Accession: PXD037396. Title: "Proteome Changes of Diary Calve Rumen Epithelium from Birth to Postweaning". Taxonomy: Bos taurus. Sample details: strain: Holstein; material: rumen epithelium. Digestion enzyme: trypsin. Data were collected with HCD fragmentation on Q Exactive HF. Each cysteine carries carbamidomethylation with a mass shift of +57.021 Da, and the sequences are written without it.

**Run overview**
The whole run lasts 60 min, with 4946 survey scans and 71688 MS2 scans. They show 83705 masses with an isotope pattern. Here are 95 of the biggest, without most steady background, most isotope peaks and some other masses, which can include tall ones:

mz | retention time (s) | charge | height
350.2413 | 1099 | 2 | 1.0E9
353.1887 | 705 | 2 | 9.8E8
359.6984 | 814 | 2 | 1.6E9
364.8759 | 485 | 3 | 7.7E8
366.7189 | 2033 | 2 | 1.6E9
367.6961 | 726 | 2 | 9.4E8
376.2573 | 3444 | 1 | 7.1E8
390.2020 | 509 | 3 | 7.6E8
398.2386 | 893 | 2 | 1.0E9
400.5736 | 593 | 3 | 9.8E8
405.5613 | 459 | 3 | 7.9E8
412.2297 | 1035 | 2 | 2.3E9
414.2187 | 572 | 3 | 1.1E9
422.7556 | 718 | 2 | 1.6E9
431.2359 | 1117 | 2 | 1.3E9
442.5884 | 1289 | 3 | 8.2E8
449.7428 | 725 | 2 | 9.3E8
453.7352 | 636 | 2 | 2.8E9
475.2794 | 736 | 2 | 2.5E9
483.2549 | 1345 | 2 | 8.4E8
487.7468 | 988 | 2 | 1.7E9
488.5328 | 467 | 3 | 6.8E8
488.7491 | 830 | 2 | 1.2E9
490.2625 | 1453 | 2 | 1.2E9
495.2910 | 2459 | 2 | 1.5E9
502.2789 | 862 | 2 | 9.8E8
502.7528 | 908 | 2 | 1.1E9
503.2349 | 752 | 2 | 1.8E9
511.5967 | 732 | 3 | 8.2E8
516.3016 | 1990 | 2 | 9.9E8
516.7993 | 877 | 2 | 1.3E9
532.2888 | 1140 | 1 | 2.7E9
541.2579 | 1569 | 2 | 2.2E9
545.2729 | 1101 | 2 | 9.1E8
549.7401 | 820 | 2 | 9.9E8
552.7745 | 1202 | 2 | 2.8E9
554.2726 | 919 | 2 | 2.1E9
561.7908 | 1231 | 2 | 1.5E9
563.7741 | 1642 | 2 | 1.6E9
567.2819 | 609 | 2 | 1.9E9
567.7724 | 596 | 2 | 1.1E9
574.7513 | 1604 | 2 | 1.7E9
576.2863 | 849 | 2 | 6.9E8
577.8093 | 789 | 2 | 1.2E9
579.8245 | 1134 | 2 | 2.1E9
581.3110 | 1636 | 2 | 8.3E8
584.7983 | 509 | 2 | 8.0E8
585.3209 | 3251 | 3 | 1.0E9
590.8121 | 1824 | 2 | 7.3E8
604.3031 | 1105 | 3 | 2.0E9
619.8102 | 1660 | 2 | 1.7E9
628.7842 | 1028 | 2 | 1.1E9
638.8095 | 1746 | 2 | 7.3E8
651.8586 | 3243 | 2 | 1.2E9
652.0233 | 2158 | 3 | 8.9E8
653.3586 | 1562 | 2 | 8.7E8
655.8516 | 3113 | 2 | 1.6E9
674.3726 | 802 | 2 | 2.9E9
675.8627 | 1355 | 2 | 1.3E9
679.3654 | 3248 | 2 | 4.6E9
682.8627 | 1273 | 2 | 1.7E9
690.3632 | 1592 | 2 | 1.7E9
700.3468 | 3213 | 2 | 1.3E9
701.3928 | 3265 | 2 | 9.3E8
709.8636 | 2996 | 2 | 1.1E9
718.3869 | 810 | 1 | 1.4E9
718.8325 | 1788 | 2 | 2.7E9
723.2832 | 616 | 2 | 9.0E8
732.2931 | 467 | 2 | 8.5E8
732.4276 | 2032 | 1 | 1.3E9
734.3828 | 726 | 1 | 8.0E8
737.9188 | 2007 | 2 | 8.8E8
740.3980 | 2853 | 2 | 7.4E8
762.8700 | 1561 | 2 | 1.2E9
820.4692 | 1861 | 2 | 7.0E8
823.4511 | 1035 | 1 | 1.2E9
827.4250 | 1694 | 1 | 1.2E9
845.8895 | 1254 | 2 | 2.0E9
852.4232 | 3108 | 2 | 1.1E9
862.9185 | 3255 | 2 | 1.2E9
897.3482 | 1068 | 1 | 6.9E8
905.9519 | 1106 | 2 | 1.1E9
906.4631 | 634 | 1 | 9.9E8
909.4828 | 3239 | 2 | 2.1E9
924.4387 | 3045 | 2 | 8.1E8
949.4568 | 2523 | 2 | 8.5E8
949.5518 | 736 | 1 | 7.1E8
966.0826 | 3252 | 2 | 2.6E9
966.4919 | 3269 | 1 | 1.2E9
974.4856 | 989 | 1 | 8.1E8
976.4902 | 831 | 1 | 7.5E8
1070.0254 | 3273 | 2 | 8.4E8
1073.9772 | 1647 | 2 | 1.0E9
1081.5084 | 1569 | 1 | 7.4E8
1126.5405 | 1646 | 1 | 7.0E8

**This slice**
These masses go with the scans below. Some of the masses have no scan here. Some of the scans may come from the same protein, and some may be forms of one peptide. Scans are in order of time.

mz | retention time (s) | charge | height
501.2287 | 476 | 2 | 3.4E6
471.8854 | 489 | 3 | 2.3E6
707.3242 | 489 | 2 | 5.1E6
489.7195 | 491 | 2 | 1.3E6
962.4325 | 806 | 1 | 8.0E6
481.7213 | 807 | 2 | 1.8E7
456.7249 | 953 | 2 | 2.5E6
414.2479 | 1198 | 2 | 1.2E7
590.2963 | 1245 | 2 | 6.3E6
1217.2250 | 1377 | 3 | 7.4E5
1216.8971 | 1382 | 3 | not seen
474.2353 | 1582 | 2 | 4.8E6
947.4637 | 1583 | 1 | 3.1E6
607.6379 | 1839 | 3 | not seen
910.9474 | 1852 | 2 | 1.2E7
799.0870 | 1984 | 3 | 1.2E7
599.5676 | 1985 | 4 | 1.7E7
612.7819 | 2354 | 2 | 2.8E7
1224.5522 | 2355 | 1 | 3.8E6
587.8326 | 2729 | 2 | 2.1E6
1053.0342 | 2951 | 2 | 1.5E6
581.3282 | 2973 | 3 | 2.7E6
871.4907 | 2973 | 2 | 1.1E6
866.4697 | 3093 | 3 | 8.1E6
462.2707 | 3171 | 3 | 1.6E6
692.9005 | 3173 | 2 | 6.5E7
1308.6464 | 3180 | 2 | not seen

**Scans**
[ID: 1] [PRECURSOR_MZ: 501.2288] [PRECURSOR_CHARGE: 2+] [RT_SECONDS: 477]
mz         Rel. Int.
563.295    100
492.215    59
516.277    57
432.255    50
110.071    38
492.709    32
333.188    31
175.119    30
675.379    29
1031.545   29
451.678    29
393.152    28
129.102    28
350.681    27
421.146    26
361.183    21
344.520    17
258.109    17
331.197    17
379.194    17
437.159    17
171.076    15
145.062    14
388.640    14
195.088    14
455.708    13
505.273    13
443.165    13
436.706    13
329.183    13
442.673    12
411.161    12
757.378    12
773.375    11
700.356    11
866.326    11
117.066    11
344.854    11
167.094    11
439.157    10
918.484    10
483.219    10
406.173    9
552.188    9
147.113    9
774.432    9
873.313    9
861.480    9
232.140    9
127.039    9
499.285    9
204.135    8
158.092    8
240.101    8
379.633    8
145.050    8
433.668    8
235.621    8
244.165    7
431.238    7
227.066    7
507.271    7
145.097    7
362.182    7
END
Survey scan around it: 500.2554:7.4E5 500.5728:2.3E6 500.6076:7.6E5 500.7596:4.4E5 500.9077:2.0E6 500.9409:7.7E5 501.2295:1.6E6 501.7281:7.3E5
Fragment ions:
110.071,Imm-H
158.092,y1-NH3
167.094,internal GH-CO
175.119,y1
195.088,internal GH
227.066,b2-H2O
232.140,y2
333.188,y3
350.681,y6^2
379.194,y7^2
411.161,a4
421.146,b4-H2O
432.255,y4
436.706,y8^2
439.157,b4
492.709,precursor-NH3^2
552.188,b5-H2O
563.295,y5
700.356,y6
757.378,y7
Best match: EDGHMVTGR (prob. 0.99)
From: Mitochondrial amidoxime reducing component 2 (MTARC2, Q1LZH1)

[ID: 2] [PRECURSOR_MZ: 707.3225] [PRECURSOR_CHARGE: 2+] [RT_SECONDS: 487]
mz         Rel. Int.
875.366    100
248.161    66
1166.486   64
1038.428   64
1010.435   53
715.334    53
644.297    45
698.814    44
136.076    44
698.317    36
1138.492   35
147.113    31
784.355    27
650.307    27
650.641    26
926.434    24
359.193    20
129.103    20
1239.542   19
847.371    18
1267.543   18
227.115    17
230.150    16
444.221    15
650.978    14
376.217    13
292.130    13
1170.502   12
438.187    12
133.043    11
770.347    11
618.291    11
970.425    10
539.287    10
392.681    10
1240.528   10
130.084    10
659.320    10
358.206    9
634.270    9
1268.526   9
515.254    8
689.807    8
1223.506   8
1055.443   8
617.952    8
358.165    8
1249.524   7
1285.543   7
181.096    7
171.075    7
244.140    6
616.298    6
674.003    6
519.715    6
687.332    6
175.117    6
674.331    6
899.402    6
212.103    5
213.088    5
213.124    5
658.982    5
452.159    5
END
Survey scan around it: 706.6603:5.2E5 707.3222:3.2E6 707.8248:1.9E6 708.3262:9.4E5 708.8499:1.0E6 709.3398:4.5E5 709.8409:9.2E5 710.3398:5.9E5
Fragment ions:
129.103,y1-H2O
130.084,y1-NH3
133.043,Imm-C(cam)
136.076,Imm-Y
147.113,y1
227.115,b2-NH3
230.150,y2-H2O
244.140,b2
248.161,y2
292.130,internal YQ
358.165,b7^2
358.206,y3-H2O
359.193,y3-NH3
376.217,y3
438.187,b8^2
444.221,b4
452.159,internal CYQ
515.254,b5
519.715,b9^2
539.287,y4
616.298,a6
634.270,b11^2
644.297,b6
698.317,precursor-H2O^2
698.814,precursor-NH3^2
715.334,b7
770.347,y6
847.371,a8
875.366,b8
899.402,y7
970.425,y8
1010.435,a9
1038.428,b9
1138.492,a10
1166.486,b10
1170.502,y10
1239.542,a11
1249.524,b11-H2O
1267.543,b11
Best match: SRAEAEACYQTK (prob. 0.99)
From: Keratin, type II cytoskeletal 7 (KRT7, Q29S21) (or a close relative)

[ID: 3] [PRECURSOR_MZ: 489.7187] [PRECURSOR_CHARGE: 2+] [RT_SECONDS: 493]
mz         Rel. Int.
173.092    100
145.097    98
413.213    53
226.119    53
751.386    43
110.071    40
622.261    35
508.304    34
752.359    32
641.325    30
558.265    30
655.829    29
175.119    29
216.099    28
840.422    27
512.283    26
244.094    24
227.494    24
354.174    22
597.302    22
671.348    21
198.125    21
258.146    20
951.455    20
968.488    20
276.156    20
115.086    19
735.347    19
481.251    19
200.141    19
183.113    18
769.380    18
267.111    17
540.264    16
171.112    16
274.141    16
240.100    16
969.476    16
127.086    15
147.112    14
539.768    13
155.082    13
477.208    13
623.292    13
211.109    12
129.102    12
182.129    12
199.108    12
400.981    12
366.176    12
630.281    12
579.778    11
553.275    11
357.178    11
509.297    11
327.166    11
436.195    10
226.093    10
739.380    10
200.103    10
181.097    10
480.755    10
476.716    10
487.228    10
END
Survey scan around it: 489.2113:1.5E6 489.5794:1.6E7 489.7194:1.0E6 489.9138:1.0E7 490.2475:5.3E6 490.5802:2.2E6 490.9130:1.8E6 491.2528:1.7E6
Fragment ions:
175.119,y1
216.099,a2
244.094,b2
267.111,y4-H2O^2
357.178,b3
436.195,y3
487.228,y4-CH4SO
558.265,y5-CH4SO
622.261,y5
671.348,y6-CH4SO
735.347,y6
Best match: NEIADM[Oxidation]NR (prob. 0.90)
From: Keratin, type II cytoskeletal 7 (KRT7, Q29S21) (or a close relative)
Probable co-eluting peptide: TATPQQAQEVHEK, charge 3, m/z 489.58; its peaks: y1 147.112, b2 173.092, b3 274.141, y2 276.156, y3 413.213, y4 512.283, y5 641.325, y6 769.380, y7 840.422

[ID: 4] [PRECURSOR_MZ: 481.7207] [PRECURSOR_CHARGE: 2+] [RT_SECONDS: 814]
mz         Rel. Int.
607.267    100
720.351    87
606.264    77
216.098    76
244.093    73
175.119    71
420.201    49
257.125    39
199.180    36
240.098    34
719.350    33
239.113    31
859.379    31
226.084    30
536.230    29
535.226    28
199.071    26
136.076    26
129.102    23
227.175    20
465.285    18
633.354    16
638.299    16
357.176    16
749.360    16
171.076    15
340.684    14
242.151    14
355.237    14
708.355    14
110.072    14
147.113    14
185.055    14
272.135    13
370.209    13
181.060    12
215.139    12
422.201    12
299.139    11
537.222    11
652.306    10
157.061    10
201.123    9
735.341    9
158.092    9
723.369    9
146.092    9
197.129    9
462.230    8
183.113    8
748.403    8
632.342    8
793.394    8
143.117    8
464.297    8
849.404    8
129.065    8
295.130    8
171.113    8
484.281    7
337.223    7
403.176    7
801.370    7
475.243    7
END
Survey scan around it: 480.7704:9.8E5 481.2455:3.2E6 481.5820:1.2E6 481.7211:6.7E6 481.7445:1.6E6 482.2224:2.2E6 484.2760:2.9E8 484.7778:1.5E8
Relative to scan 3, the neutral mass is about 16.00 Da lighter. Shared peaks include that scan's b2, b3 and y1. Moved by the same mass: that scan's y3 to 420.201, y5 to 606.264, y6 to 719.350.
Fragment ions:
158.092,y1-NH3
175.119,y1
216.098,a2
226.084,b2-H2O
244.093,b2
272.135,y2-NH3
357.176,b3
403.176,y3-NH3
420.201,y3
535.226,y4
606.264,y5
719.350,y6
Best match: NEIADMNR (prob. 0.99)
From: Keratin, type II cytoskeletal 7 (KRT7, Q29S21) (or a close relative)

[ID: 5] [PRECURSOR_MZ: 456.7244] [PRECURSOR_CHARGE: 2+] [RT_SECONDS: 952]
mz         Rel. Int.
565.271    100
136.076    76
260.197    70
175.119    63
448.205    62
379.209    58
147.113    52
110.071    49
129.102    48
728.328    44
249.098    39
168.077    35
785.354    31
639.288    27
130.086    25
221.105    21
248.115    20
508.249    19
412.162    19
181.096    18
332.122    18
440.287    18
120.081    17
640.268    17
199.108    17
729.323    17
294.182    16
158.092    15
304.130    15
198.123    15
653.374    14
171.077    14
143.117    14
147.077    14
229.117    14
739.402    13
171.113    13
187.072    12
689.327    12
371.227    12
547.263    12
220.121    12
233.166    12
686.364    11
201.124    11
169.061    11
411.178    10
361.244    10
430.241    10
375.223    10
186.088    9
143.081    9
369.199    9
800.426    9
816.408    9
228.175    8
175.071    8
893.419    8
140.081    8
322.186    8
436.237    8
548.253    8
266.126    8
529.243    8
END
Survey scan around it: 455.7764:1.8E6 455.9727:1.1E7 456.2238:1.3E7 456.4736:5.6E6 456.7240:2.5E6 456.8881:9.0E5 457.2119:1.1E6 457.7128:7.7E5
Fragment ions: none
Best match: no peptide assigned

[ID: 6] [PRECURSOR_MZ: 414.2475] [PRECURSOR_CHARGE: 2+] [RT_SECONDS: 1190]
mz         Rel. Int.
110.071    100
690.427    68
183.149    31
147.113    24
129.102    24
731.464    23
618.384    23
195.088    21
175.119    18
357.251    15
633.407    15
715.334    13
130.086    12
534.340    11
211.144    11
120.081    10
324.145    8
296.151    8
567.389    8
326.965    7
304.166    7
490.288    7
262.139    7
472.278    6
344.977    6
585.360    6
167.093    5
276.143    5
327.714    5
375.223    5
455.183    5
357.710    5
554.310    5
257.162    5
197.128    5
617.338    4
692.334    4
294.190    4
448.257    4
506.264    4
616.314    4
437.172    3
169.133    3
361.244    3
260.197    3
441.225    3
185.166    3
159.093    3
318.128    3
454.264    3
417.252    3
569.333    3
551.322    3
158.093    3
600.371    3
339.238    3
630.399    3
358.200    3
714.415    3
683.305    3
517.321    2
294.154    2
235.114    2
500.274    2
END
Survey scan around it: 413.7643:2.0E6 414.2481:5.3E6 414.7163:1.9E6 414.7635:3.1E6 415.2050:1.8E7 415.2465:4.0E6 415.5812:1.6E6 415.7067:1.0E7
Fragment ions:
110.071,Imm-H
120.081,Imm-F
158.093,y1-NH3
167.093,a2
175.119,y1
195.088,b2
257.162,y2-NH3
276.143,b3-H2O
294.154,b3
304.166,internal GVF
417.252,internal GVFL
441.225,b4
534.340,y4
554.310,b5
633.407,y5
690.427,y6
Best match: HGVFLVR (prob. 0.99)
From: Crk-like protein (CRKL, A0AAA9RVE1)

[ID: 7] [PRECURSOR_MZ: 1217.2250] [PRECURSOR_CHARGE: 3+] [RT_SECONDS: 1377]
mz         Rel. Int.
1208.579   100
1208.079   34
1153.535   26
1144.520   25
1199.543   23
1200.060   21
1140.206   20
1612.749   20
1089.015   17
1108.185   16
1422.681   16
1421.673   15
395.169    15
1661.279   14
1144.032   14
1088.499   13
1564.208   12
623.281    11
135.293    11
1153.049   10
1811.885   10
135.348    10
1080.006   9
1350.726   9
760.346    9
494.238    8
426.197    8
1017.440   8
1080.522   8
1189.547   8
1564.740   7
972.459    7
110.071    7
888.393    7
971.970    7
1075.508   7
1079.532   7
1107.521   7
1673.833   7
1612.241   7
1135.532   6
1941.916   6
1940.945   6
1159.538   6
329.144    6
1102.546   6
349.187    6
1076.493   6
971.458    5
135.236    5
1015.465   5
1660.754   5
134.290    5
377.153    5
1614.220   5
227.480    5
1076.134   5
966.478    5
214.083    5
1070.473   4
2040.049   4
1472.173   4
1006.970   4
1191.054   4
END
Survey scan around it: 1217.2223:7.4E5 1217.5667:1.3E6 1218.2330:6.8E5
Fragment ions:
110.071,Imm-H
214.083,b3-H2O
329.144,b4
349.187,y3
426.197,b5
971.458,y19^2
1006.970,y20^2
1075.508,y11-NH3
1421.673,y14
1422.681,y14+i
1472.173,b34^2
1564.208,y34^2
1612.749,y35^2
1661.279,y36^2
1941.916,y19
Best match: SSGPPPPSGSSGN[Deamidated]EAGAGAAAPASQHPMTGTGAVQTEAMK (prob. 0.35) or SSGPPPPSGSSGNEAGAGAAAPASQHPMTGTGAVQTEAMK via the M+1 peak (prob. 0.15)
Deamidation and a 13C precursor both add about 1 Da.
From: Caprin-1 (CAPRIN1, Q1LZB6), if the peptide is right

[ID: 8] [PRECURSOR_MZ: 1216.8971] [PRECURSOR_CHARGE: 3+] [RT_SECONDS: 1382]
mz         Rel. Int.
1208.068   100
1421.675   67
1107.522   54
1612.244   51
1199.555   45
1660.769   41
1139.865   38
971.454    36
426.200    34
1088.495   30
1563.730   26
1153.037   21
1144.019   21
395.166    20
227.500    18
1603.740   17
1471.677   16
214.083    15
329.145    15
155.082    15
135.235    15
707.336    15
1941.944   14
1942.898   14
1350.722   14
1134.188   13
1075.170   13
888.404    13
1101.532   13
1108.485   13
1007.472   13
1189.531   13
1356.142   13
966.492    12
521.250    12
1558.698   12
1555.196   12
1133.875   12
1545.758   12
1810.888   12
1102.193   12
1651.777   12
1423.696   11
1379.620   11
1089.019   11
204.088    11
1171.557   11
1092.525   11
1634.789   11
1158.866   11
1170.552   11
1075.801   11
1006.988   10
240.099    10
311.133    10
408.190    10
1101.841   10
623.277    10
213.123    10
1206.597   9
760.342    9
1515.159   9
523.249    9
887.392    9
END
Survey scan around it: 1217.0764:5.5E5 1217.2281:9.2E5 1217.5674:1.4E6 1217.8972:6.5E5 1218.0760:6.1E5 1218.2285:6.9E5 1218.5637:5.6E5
Fragment ions:
214.083,b3-H2O
311.133,b4-H2O
329.145,b4
408.190,b5-H2O
426.200,b5
521.250,internal PASQH
523.249,b6
707.336,b8
971.454,y19^2
1006.988,y20^2
1092.525,y11
1139.865,y37^3
1158.866,y38^3
1170.552,y25^2
1356.142,y29^2
1421.675,y14
1471.677,b34^2
1515.159,y33^2
1555.196,y34-NH3^2
1563.730,y34^2
1603.740,y35-NH3^2
1612.244,y35^2
1651.777,y36-H2O^2
1660.769,y36^2
1941.944,y19
Best match: SSGPPPPSGSSGNEAGAGAAAPASQHPMTGTGAVQTEAMK (prob. 0.90)
From: Caprin-1 (CAPRIN1, Q1LZB6)

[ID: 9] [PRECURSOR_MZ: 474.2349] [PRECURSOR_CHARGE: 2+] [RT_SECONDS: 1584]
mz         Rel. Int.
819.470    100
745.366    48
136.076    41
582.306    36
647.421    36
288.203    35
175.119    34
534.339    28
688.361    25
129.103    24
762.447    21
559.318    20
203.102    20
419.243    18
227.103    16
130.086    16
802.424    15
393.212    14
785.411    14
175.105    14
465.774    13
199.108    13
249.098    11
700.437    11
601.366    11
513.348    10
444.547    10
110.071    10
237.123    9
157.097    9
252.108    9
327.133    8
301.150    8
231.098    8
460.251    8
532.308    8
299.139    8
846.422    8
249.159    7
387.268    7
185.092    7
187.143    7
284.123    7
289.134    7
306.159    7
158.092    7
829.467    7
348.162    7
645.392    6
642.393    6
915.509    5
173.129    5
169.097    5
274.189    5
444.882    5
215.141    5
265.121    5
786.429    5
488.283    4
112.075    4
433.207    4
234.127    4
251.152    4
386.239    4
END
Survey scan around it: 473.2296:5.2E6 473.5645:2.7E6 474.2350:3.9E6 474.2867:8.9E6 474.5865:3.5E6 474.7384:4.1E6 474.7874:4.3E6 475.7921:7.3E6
Fragment ions:
136.076,Imm-Y
158.092,y1-NH3
175.105,a2
175.119,y1
185.092,b2-H2O
203.102,b2
289.134,y2-NH3
306.159,y2
419.243,y3
582.306,y4
745.366,y5
846.422,y6
Best match: TTYYIMR (prob. 0.99)
From: PGM5 protein (PGM5, A6QNJ7)

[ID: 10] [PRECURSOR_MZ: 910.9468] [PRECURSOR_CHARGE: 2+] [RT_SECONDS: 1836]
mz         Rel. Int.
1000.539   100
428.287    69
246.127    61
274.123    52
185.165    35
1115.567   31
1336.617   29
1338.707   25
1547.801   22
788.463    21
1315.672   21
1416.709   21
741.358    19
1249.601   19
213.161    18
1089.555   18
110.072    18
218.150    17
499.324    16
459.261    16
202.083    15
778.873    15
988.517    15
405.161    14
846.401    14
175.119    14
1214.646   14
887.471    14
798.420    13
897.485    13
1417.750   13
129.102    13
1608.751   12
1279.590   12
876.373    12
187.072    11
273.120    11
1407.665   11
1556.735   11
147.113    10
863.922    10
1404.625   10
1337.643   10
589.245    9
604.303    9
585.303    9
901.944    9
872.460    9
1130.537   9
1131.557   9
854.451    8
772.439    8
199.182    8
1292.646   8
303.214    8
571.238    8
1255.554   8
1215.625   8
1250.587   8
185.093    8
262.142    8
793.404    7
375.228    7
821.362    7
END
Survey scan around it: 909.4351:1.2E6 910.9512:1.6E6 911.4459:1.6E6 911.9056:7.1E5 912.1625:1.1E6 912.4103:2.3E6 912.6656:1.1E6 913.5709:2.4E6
Fragment ions:
129.102,y1-H2O
147.113,y1
246.127,a2
274.123,b2
303.214,y2
405.161,b3
589.245,b5-H2O
788.463,y7
821.362,b7
901.944,precursor-H2O^2
1000.539,y9
1115.567,y10
1214.646,y11
1315.672,y12
1416.709,y13
1547.801,y14
Best match: CIMTTVDPDTGVIDRK (prob. 0.99)
From: Mitochondrial amidoxime reducing component 2 (MTARC2, Q1LZH1)

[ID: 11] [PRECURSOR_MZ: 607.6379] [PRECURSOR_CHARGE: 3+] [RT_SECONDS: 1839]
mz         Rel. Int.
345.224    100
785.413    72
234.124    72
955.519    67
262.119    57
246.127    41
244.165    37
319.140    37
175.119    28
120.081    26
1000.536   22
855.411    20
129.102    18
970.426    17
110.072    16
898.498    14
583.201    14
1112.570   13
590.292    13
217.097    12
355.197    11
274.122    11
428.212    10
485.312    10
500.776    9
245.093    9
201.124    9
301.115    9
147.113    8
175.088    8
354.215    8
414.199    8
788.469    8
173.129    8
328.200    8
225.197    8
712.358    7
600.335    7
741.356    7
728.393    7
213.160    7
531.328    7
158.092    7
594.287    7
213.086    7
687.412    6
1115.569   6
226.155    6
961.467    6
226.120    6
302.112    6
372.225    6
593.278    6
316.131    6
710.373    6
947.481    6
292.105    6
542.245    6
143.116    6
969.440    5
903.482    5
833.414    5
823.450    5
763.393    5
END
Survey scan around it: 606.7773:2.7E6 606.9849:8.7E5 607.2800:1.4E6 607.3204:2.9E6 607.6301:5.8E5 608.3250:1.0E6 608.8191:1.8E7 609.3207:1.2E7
The same neutral mass as scan 10, in a different charge state and at about the same time. Shared peaks include that scan's b2, y1, y7, y9 and y10.
Fragment ions:
129.102,y1-H2O
147.113,y1
246.127,a2
274.122,b2
500.776,y9^2
531.328,y4
687.412,y6
788.469,y7
903.482,y8
1000.536,y9
1115.569,y10
Best match: CIMTTVDPDTGVIDRK (prob. 0.90)
From: Mitochondrial amidoxime reducing component 2 (MTARC2, Q1LZH1)

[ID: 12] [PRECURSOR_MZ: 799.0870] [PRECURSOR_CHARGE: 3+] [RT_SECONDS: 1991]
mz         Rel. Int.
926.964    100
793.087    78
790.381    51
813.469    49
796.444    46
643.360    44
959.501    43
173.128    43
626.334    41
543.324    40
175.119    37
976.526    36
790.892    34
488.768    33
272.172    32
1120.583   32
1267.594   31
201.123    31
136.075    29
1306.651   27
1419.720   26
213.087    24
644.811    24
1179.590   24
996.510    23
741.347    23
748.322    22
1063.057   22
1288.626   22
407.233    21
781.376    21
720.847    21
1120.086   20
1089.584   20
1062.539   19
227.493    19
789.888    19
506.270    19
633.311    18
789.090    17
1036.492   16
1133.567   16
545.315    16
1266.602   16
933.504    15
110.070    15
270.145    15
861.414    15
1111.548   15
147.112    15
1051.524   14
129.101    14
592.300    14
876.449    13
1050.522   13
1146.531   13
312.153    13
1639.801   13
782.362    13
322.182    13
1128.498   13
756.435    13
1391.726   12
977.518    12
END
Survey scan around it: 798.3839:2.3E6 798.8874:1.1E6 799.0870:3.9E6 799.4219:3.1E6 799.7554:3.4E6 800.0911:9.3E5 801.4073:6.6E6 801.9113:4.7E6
Fragment ions:
136.075,Imm-Y
173.128,a2
175.119,y1
201.123,b2
270.145,b3-H2O
272.172,y2
322.182,y6^2
407.233,y8^2
488.768,y9^2
543.324,b5
545.315,y10^2
626.334,y6-NH3
643.360,y6
644.811,b14-H2O^2
756.435,y7
793.087,precursor-H2O^3
796.444,y8-NH3
813.469,y8
926.964,y19^2
959.501,y9-NH3
976.526,y9
996.510,y20-NH3^2
1062.539,b22^2
1288.626,b14-H2O
1306.651,b14
1391.726,a15
1419.720,b15
1639.801,b17
Best match: LSSVRPGGFGSSSSLYGLGASRPR (prob. 0.90)
From: Keratin, type II cytoskeletal 7 (KRT7, Q29S21) (or a close relative)

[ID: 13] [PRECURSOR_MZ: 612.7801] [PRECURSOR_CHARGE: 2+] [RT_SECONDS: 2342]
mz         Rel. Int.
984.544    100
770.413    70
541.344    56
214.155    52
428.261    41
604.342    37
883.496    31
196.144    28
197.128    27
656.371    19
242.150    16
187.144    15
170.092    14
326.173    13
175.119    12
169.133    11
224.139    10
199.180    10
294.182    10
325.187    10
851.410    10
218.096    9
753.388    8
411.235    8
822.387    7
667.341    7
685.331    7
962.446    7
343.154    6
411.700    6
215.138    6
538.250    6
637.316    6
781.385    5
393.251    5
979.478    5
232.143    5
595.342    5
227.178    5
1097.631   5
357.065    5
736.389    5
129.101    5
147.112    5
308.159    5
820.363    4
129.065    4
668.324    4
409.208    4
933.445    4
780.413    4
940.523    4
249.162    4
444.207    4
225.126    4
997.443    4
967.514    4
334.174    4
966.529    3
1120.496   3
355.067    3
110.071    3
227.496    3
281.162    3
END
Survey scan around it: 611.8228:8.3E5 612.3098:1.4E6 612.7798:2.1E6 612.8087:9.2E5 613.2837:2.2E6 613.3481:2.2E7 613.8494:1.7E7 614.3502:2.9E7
Fragment ions:
129.101,y1-H2O
147.112,y1
218.096,a2
294.182,y2
409.208,y3
538.250,y4
637.316,y5
736.389,y6
851.410,y7
962.446,y8-NH3
979.478,y8
Best match: NMQDVVEDFK (prob. 0.90)
From: Keratin, type II cytoskeletal 7 (KRT7, Q29S21) (or a close relative)

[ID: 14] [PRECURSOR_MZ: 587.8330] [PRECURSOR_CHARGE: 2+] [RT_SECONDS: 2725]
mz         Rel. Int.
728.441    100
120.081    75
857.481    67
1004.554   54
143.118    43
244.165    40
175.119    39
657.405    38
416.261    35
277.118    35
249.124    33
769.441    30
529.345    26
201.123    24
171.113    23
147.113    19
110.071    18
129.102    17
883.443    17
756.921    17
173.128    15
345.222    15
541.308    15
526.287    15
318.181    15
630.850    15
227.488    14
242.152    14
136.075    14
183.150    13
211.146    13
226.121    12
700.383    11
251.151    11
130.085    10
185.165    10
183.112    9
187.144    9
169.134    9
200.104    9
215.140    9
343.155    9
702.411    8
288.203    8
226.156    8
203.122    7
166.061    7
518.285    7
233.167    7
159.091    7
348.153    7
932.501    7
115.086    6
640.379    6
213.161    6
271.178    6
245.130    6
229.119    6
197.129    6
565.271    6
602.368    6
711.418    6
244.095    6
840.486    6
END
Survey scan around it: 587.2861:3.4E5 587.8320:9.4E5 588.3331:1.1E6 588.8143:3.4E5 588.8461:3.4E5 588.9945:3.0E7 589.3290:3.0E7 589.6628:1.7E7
Fragment ions:
120.081,Imm-F
143.118,a2
171.113,b2
175.119,y1
200.104,internal AQ
242.152,internal QI
249.124,internal FE-CO
271.178,y2-NH3
277.118,internal FE
288.203,y2
318.181,b3
345.222,y3
348.153,internal FEA
416.261,y4
529.345,y5
640.379,y6-NH3
657.405,y6
711.418,y7-NH3
728.441,y7
857.481,y8
1004.554,y9
Best match: GIFEAQIAGLR (prob. 0.99)
From: Keratin, type II cytoskeletal 7 (KRT7, Q29S21) (or a close relative)

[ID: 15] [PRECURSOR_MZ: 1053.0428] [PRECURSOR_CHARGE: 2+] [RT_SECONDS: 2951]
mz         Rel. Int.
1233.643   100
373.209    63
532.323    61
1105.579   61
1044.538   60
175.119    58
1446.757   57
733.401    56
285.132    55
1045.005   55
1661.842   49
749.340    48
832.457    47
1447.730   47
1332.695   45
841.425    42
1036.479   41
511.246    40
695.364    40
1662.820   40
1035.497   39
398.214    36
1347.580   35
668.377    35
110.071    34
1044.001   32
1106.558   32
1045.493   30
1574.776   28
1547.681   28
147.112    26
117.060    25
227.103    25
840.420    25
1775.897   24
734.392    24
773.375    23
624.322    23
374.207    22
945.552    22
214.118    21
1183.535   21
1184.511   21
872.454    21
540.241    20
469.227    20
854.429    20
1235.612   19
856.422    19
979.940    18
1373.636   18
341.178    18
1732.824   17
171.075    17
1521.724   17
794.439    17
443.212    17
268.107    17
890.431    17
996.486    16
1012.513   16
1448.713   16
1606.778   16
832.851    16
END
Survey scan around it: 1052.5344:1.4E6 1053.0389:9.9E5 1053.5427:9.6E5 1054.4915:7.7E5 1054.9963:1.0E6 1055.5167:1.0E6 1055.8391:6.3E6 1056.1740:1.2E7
Fragment ions:
175.119,y1
532.323,y4
733.401,y6
773.375,b7
832.457,y7
854.429,b8-H2O
872.454,b8
945.552,y8
1044.538,precursor-NH3^2
1105.579,y9
1233.643,y10
1332.695,y11
1446.757,y12
1661.842,y14
Best match: KSDLSQNVQCIVSNPLFR (prob. 0.99)
From: CD58 molecule (CD58, A0AAA9S547)

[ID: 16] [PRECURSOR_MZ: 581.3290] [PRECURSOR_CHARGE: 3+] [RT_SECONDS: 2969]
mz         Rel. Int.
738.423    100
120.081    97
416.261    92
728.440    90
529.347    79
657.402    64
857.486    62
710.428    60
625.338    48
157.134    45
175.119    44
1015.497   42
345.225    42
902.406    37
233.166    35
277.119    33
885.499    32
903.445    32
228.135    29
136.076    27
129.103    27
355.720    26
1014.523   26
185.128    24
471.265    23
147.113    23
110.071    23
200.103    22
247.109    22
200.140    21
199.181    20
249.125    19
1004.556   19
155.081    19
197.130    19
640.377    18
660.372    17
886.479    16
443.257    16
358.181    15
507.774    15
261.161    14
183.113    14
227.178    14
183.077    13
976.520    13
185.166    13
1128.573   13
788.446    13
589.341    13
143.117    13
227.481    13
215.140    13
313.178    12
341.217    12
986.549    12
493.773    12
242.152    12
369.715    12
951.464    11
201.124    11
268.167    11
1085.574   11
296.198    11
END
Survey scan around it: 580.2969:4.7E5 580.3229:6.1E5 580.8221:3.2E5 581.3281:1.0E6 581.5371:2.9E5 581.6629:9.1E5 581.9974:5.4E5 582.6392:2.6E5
Compared with scan 14, this peptide measures about 567.31 Da heavier. Recurring here: scan 14's y1, y3, y4, y5, y6, y7, y8 and y9. Moved by the same mass: that scan's b2 to 738.423 (b7 here), b3 to 885.499 (b8 here).
Fragment ions:
120.081,Imm-F
155.081,internal PG
157.134,internal IA-CO
175.119,y1
185.128,internal IA
200.103,internal AQ
233.166,internal IF-CO
242.152,internal QI
249.125,internal FE-CO
261.161,internal IF
268.167,internal LPG
277.119,internal FE
313.178,b6^2
345.225,y3
358.181,b3
369.715,b7^2
416.261,y4
443.257,b8^2
471.265,b4
493.773,y9-H2O^2
507.774,b9^2
529.347,y5
625.338,b6
640.377,y6-NH3
657.402,y6
710.428,a7
728.440,y7
738.423,b7
857.486,y8
885.499,b8
986.549,y9-H2O
1004.556,y9
1014.523,b9
1085.574,b10
Best match: SNRLPGIFEAQIAGLR (prob. 0.99)
From: Keratin, type II cytoskeletal 7 (KRT7, Q29S21) (or a close relative)

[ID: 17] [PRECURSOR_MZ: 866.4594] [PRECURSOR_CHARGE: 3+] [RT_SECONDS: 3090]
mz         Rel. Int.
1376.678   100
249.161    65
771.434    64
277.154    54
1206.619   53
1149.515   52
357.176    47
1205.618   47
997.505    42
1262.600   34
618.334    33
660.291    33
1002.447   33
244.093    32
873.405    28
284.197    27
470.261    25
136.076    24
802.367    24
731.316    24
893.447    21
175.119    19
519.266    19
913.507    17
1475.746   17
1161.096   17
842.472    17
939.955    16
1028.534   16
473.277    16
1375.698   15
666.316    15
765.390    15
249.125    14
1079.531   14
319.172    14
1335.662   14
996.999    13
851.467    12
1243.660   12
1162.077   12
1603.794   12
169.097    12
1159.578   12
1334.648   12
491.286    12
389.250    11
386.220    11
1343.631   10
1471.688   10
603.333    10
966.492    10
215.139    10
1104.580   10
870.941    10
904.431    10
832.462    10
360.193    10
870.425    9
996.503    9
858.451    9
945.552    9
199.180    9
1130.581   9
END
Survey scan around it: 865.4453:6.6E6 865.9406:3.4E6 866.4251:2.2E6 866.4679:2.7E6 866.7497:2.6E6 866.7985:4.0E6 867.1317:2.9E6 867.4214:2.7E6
Fragment ions:
136.076,Imm-Y
175.119,y1
249.161,a2
277.154,b2
473.277,b4-H2O
491.286,b4
519.266,internal PGVHQ
618.334,internal PGVHQV
666.316,y5
765.390,y6
870.941,y15^2
893.447,y7
997.505,y18^2
1079.531,y9
1104.580,y20^2
1161.096,y21^2
1262.600,y11-NH3
1376.678,y12
1475.746,y13
1603.794,y14
Best match: IYITLPGVHQVPAESVQVNFTER (prob. 0.99)
From: Calcyclin-binding protein (CACYBP, Q3T168)

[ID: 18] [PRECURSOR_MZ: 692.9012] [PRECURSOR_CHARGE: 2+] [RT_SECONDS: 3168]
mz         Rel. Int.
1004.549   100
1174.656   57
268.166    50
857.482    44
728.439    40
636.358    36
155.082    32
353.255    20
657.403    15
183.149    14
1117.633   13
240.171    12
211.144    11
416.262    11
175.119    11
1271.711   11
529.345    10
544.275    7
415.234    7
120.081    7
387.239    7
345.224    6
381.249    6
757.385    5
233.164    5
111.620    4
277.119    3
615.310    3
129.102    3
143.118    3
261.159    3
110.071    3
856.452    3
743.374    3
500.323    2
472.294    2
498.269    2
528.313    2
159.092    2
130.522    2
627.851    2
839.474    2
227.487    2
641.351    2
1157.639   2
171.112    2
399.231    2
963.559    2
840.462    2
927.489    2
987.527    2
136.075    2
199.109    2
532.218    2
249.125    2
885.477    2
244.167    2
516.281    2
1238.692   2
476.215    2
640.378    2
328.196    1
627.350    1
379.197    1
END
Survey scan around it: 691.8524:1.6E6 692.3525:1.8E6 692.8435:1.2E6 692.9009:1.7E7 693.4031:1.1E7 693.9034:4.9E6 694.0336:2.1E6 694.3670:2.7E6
Compared with scan 14, this peptide measures about 210.14 Da heavier. The peaks in common include scan 14's y1, y3, y4, y5, y6, y7, y8 and y9. Moved by the same mass: scan 14's b2 to 381.249 (b4 here), b3 to 528.313 (b5 here).
Fragment ions:
120.081,Imm-F
143.118,internal GI-CO
155.082,internal PG
171.112,internal GI
175.119,y1
183.149,a2
211.144,b2
233.164,internal IF-CO
240.171,a3
249.125,internal FE-CO
261.159,internal IF
268.166,b3
277.119,internal FE
328.196,y3-NH3
345.224,y3
353.255,a4
381.249,b4
399.231,y4-NH3
415.234,internal PGIF
416.262,y4
476.215,internal FEAQ
500.323,a5
528.313,b5
529.345,y5
544.275,internal PGIFE
615.310,internal PGIFEA
627.350,y12-H2O^2
627.851,y12-NH3^2
636.358,y12^2
640.378,y6-NH3
657.403,y6
728.439,y7
839.474,y8-H2O
840.462,y8-NH3
856.452,b8
857.482,y8
987.527,y9-NH3
1004.549,y9
1117.633,y10
1157.639,y11-NH3
1174.656,y11
1271.711,y12
Best match: LPGIFEAQIAGLR (prob. 0.99)
From: Keratin, type II cytoskeletal 7 (KRT7, Q29S21) (or a close relative)

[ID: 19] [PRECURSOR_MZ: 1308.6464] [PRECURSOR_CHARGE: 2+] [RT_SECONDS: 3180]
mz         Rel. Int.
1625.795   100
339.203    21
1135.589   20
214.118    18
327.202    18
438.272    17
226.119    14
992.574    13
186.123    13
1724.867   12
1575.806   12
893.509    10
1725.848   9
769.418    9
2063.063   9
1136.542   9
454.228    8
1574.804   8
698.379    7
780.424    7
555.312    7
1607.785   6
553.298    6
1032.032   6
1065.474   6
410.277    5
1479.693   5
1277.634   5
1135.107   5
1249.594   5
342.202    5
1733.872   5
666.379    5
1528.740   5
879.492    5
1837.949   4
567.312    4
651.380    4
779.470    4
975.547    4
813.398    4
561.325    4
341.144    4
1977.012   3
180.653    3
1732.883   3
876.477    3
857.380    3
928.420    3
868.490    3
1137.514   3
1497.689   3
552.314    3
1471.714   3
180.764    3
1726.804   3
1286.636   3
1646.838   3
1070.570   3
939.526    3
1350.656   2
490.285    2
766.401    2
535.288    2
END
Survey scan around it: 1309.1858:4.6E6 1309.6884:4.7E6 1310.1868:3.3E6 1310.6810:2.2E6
Fragment ions:
780.424,y6
1277.634,y11
1574.804,y14
1575.806,y14+i
1732.883,y16
1733.872,y16+i
Best match: YPSPPVGSVSAPSLPAAEETLEYVR (prob. 0.60)
From: Crk-like protein (CRKL, A0AAA9RVE1), if the peptide is right

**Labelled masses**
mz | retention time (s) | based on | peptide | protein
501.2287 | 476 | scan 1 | EDGHMVTGR | MTARC2
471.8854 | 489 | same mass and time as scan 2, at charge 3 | SRAEAEACYQTK | KRT7 (or a close relative)
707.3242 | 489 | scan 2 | SRAEAEACYQTK | KRT7 (or a close relative)
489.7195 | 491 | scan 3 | NEIADM[Oxidation]NR | KRT7 (or a close relative)
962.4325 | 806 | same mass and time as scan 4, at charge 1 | NEIADMNR | KRT7 (or a close relative)
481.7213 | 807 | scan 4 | NEIADMNR | KRT7 (or a close relative)
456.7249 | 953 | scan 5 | unknown | -
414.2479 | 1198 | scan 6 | HGVFLVR | CRKL
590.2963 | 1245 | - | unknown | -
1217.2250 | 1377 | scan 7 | SSGPPPPSGSSGN[Deamidated]EAGAGAAAPASQHPMTGTGAVQTEAMK (only a guess) | CAPRIN1, if the peptide is right
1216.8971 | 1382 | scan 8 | SSGPPPPSGSSGNEAGAGAAAPASQHPMTGTGAVQTEAMK | CAPRIN1
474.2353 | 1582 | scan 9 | TTYYIMR | PGM5
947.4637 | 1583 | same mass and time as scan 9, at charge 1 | TTYYIMR | PGM5
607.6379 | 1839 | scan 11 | CIMTTVDPDTGVIDRK | MTARC2
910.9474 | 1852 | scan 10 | CIMTTVDPDTGVIDRK | MTARC2
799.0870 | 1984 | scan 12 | LSSVRPGGFGSSSSLYGLGASRPR | KRT7 (or a close relative)
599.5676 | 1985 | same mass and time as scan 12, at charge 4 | LSSVRPGGFGSSSSLYGLGASRPR | KRT7 (or a close relative)
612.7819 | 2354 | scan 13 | NMQDVVEDFK | KRT7 (or a close relative)
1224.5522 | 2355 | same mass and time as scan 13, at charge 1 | NMQDVVEDFK | KRT7 (or a close relative)
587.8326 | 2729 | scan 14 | GIFEAQIAGLR | KRT7 (or a close relative)
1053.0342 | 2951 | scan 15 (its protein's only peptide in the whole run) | KSDLSQNVQCIVSNPLFR | CD58 (rests on one peptide)
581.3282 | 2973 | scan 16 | SNRLPGIFEAQIAGLR | KRT7 (or a close relative)
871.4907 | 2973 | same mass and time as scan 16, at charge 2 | SNRLPGIFEAQIAGLR | KRT7 (or a close relative)
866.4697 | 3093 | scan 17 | IYITLPGVHQVPAESVQVNFTER | CACYBP
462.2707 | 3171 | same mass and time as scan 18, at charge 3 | LPGIFEAQIAGLR | KRT7 (or a close relative)
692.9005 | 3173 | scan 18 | LPGIFEAQIAGLR | KRT7 (or a close relative)
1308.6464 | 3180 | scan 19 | YPSPPVGSVSAPSLPAAEETLEYVR (uncertain) | CRKL, if the peptide is right

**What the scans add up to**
- Scans 1, 10 and 11: 2 peptides of Mitochondrial amidoxime reducing component 2 (MTARC2, Q1LZH1). These scans cover residues 98-106 and 272-287 of its 336 residues.
- Scans 2, 3, 4, 12, 13, 14, 16 and 18: 7 peptides of Keratin, type II cytoskeletal 7 (KRT7, Q29S21). These scans cover residues 26-49, 135-150, 169-178, 276-287 and 307-314 of its 466 residues.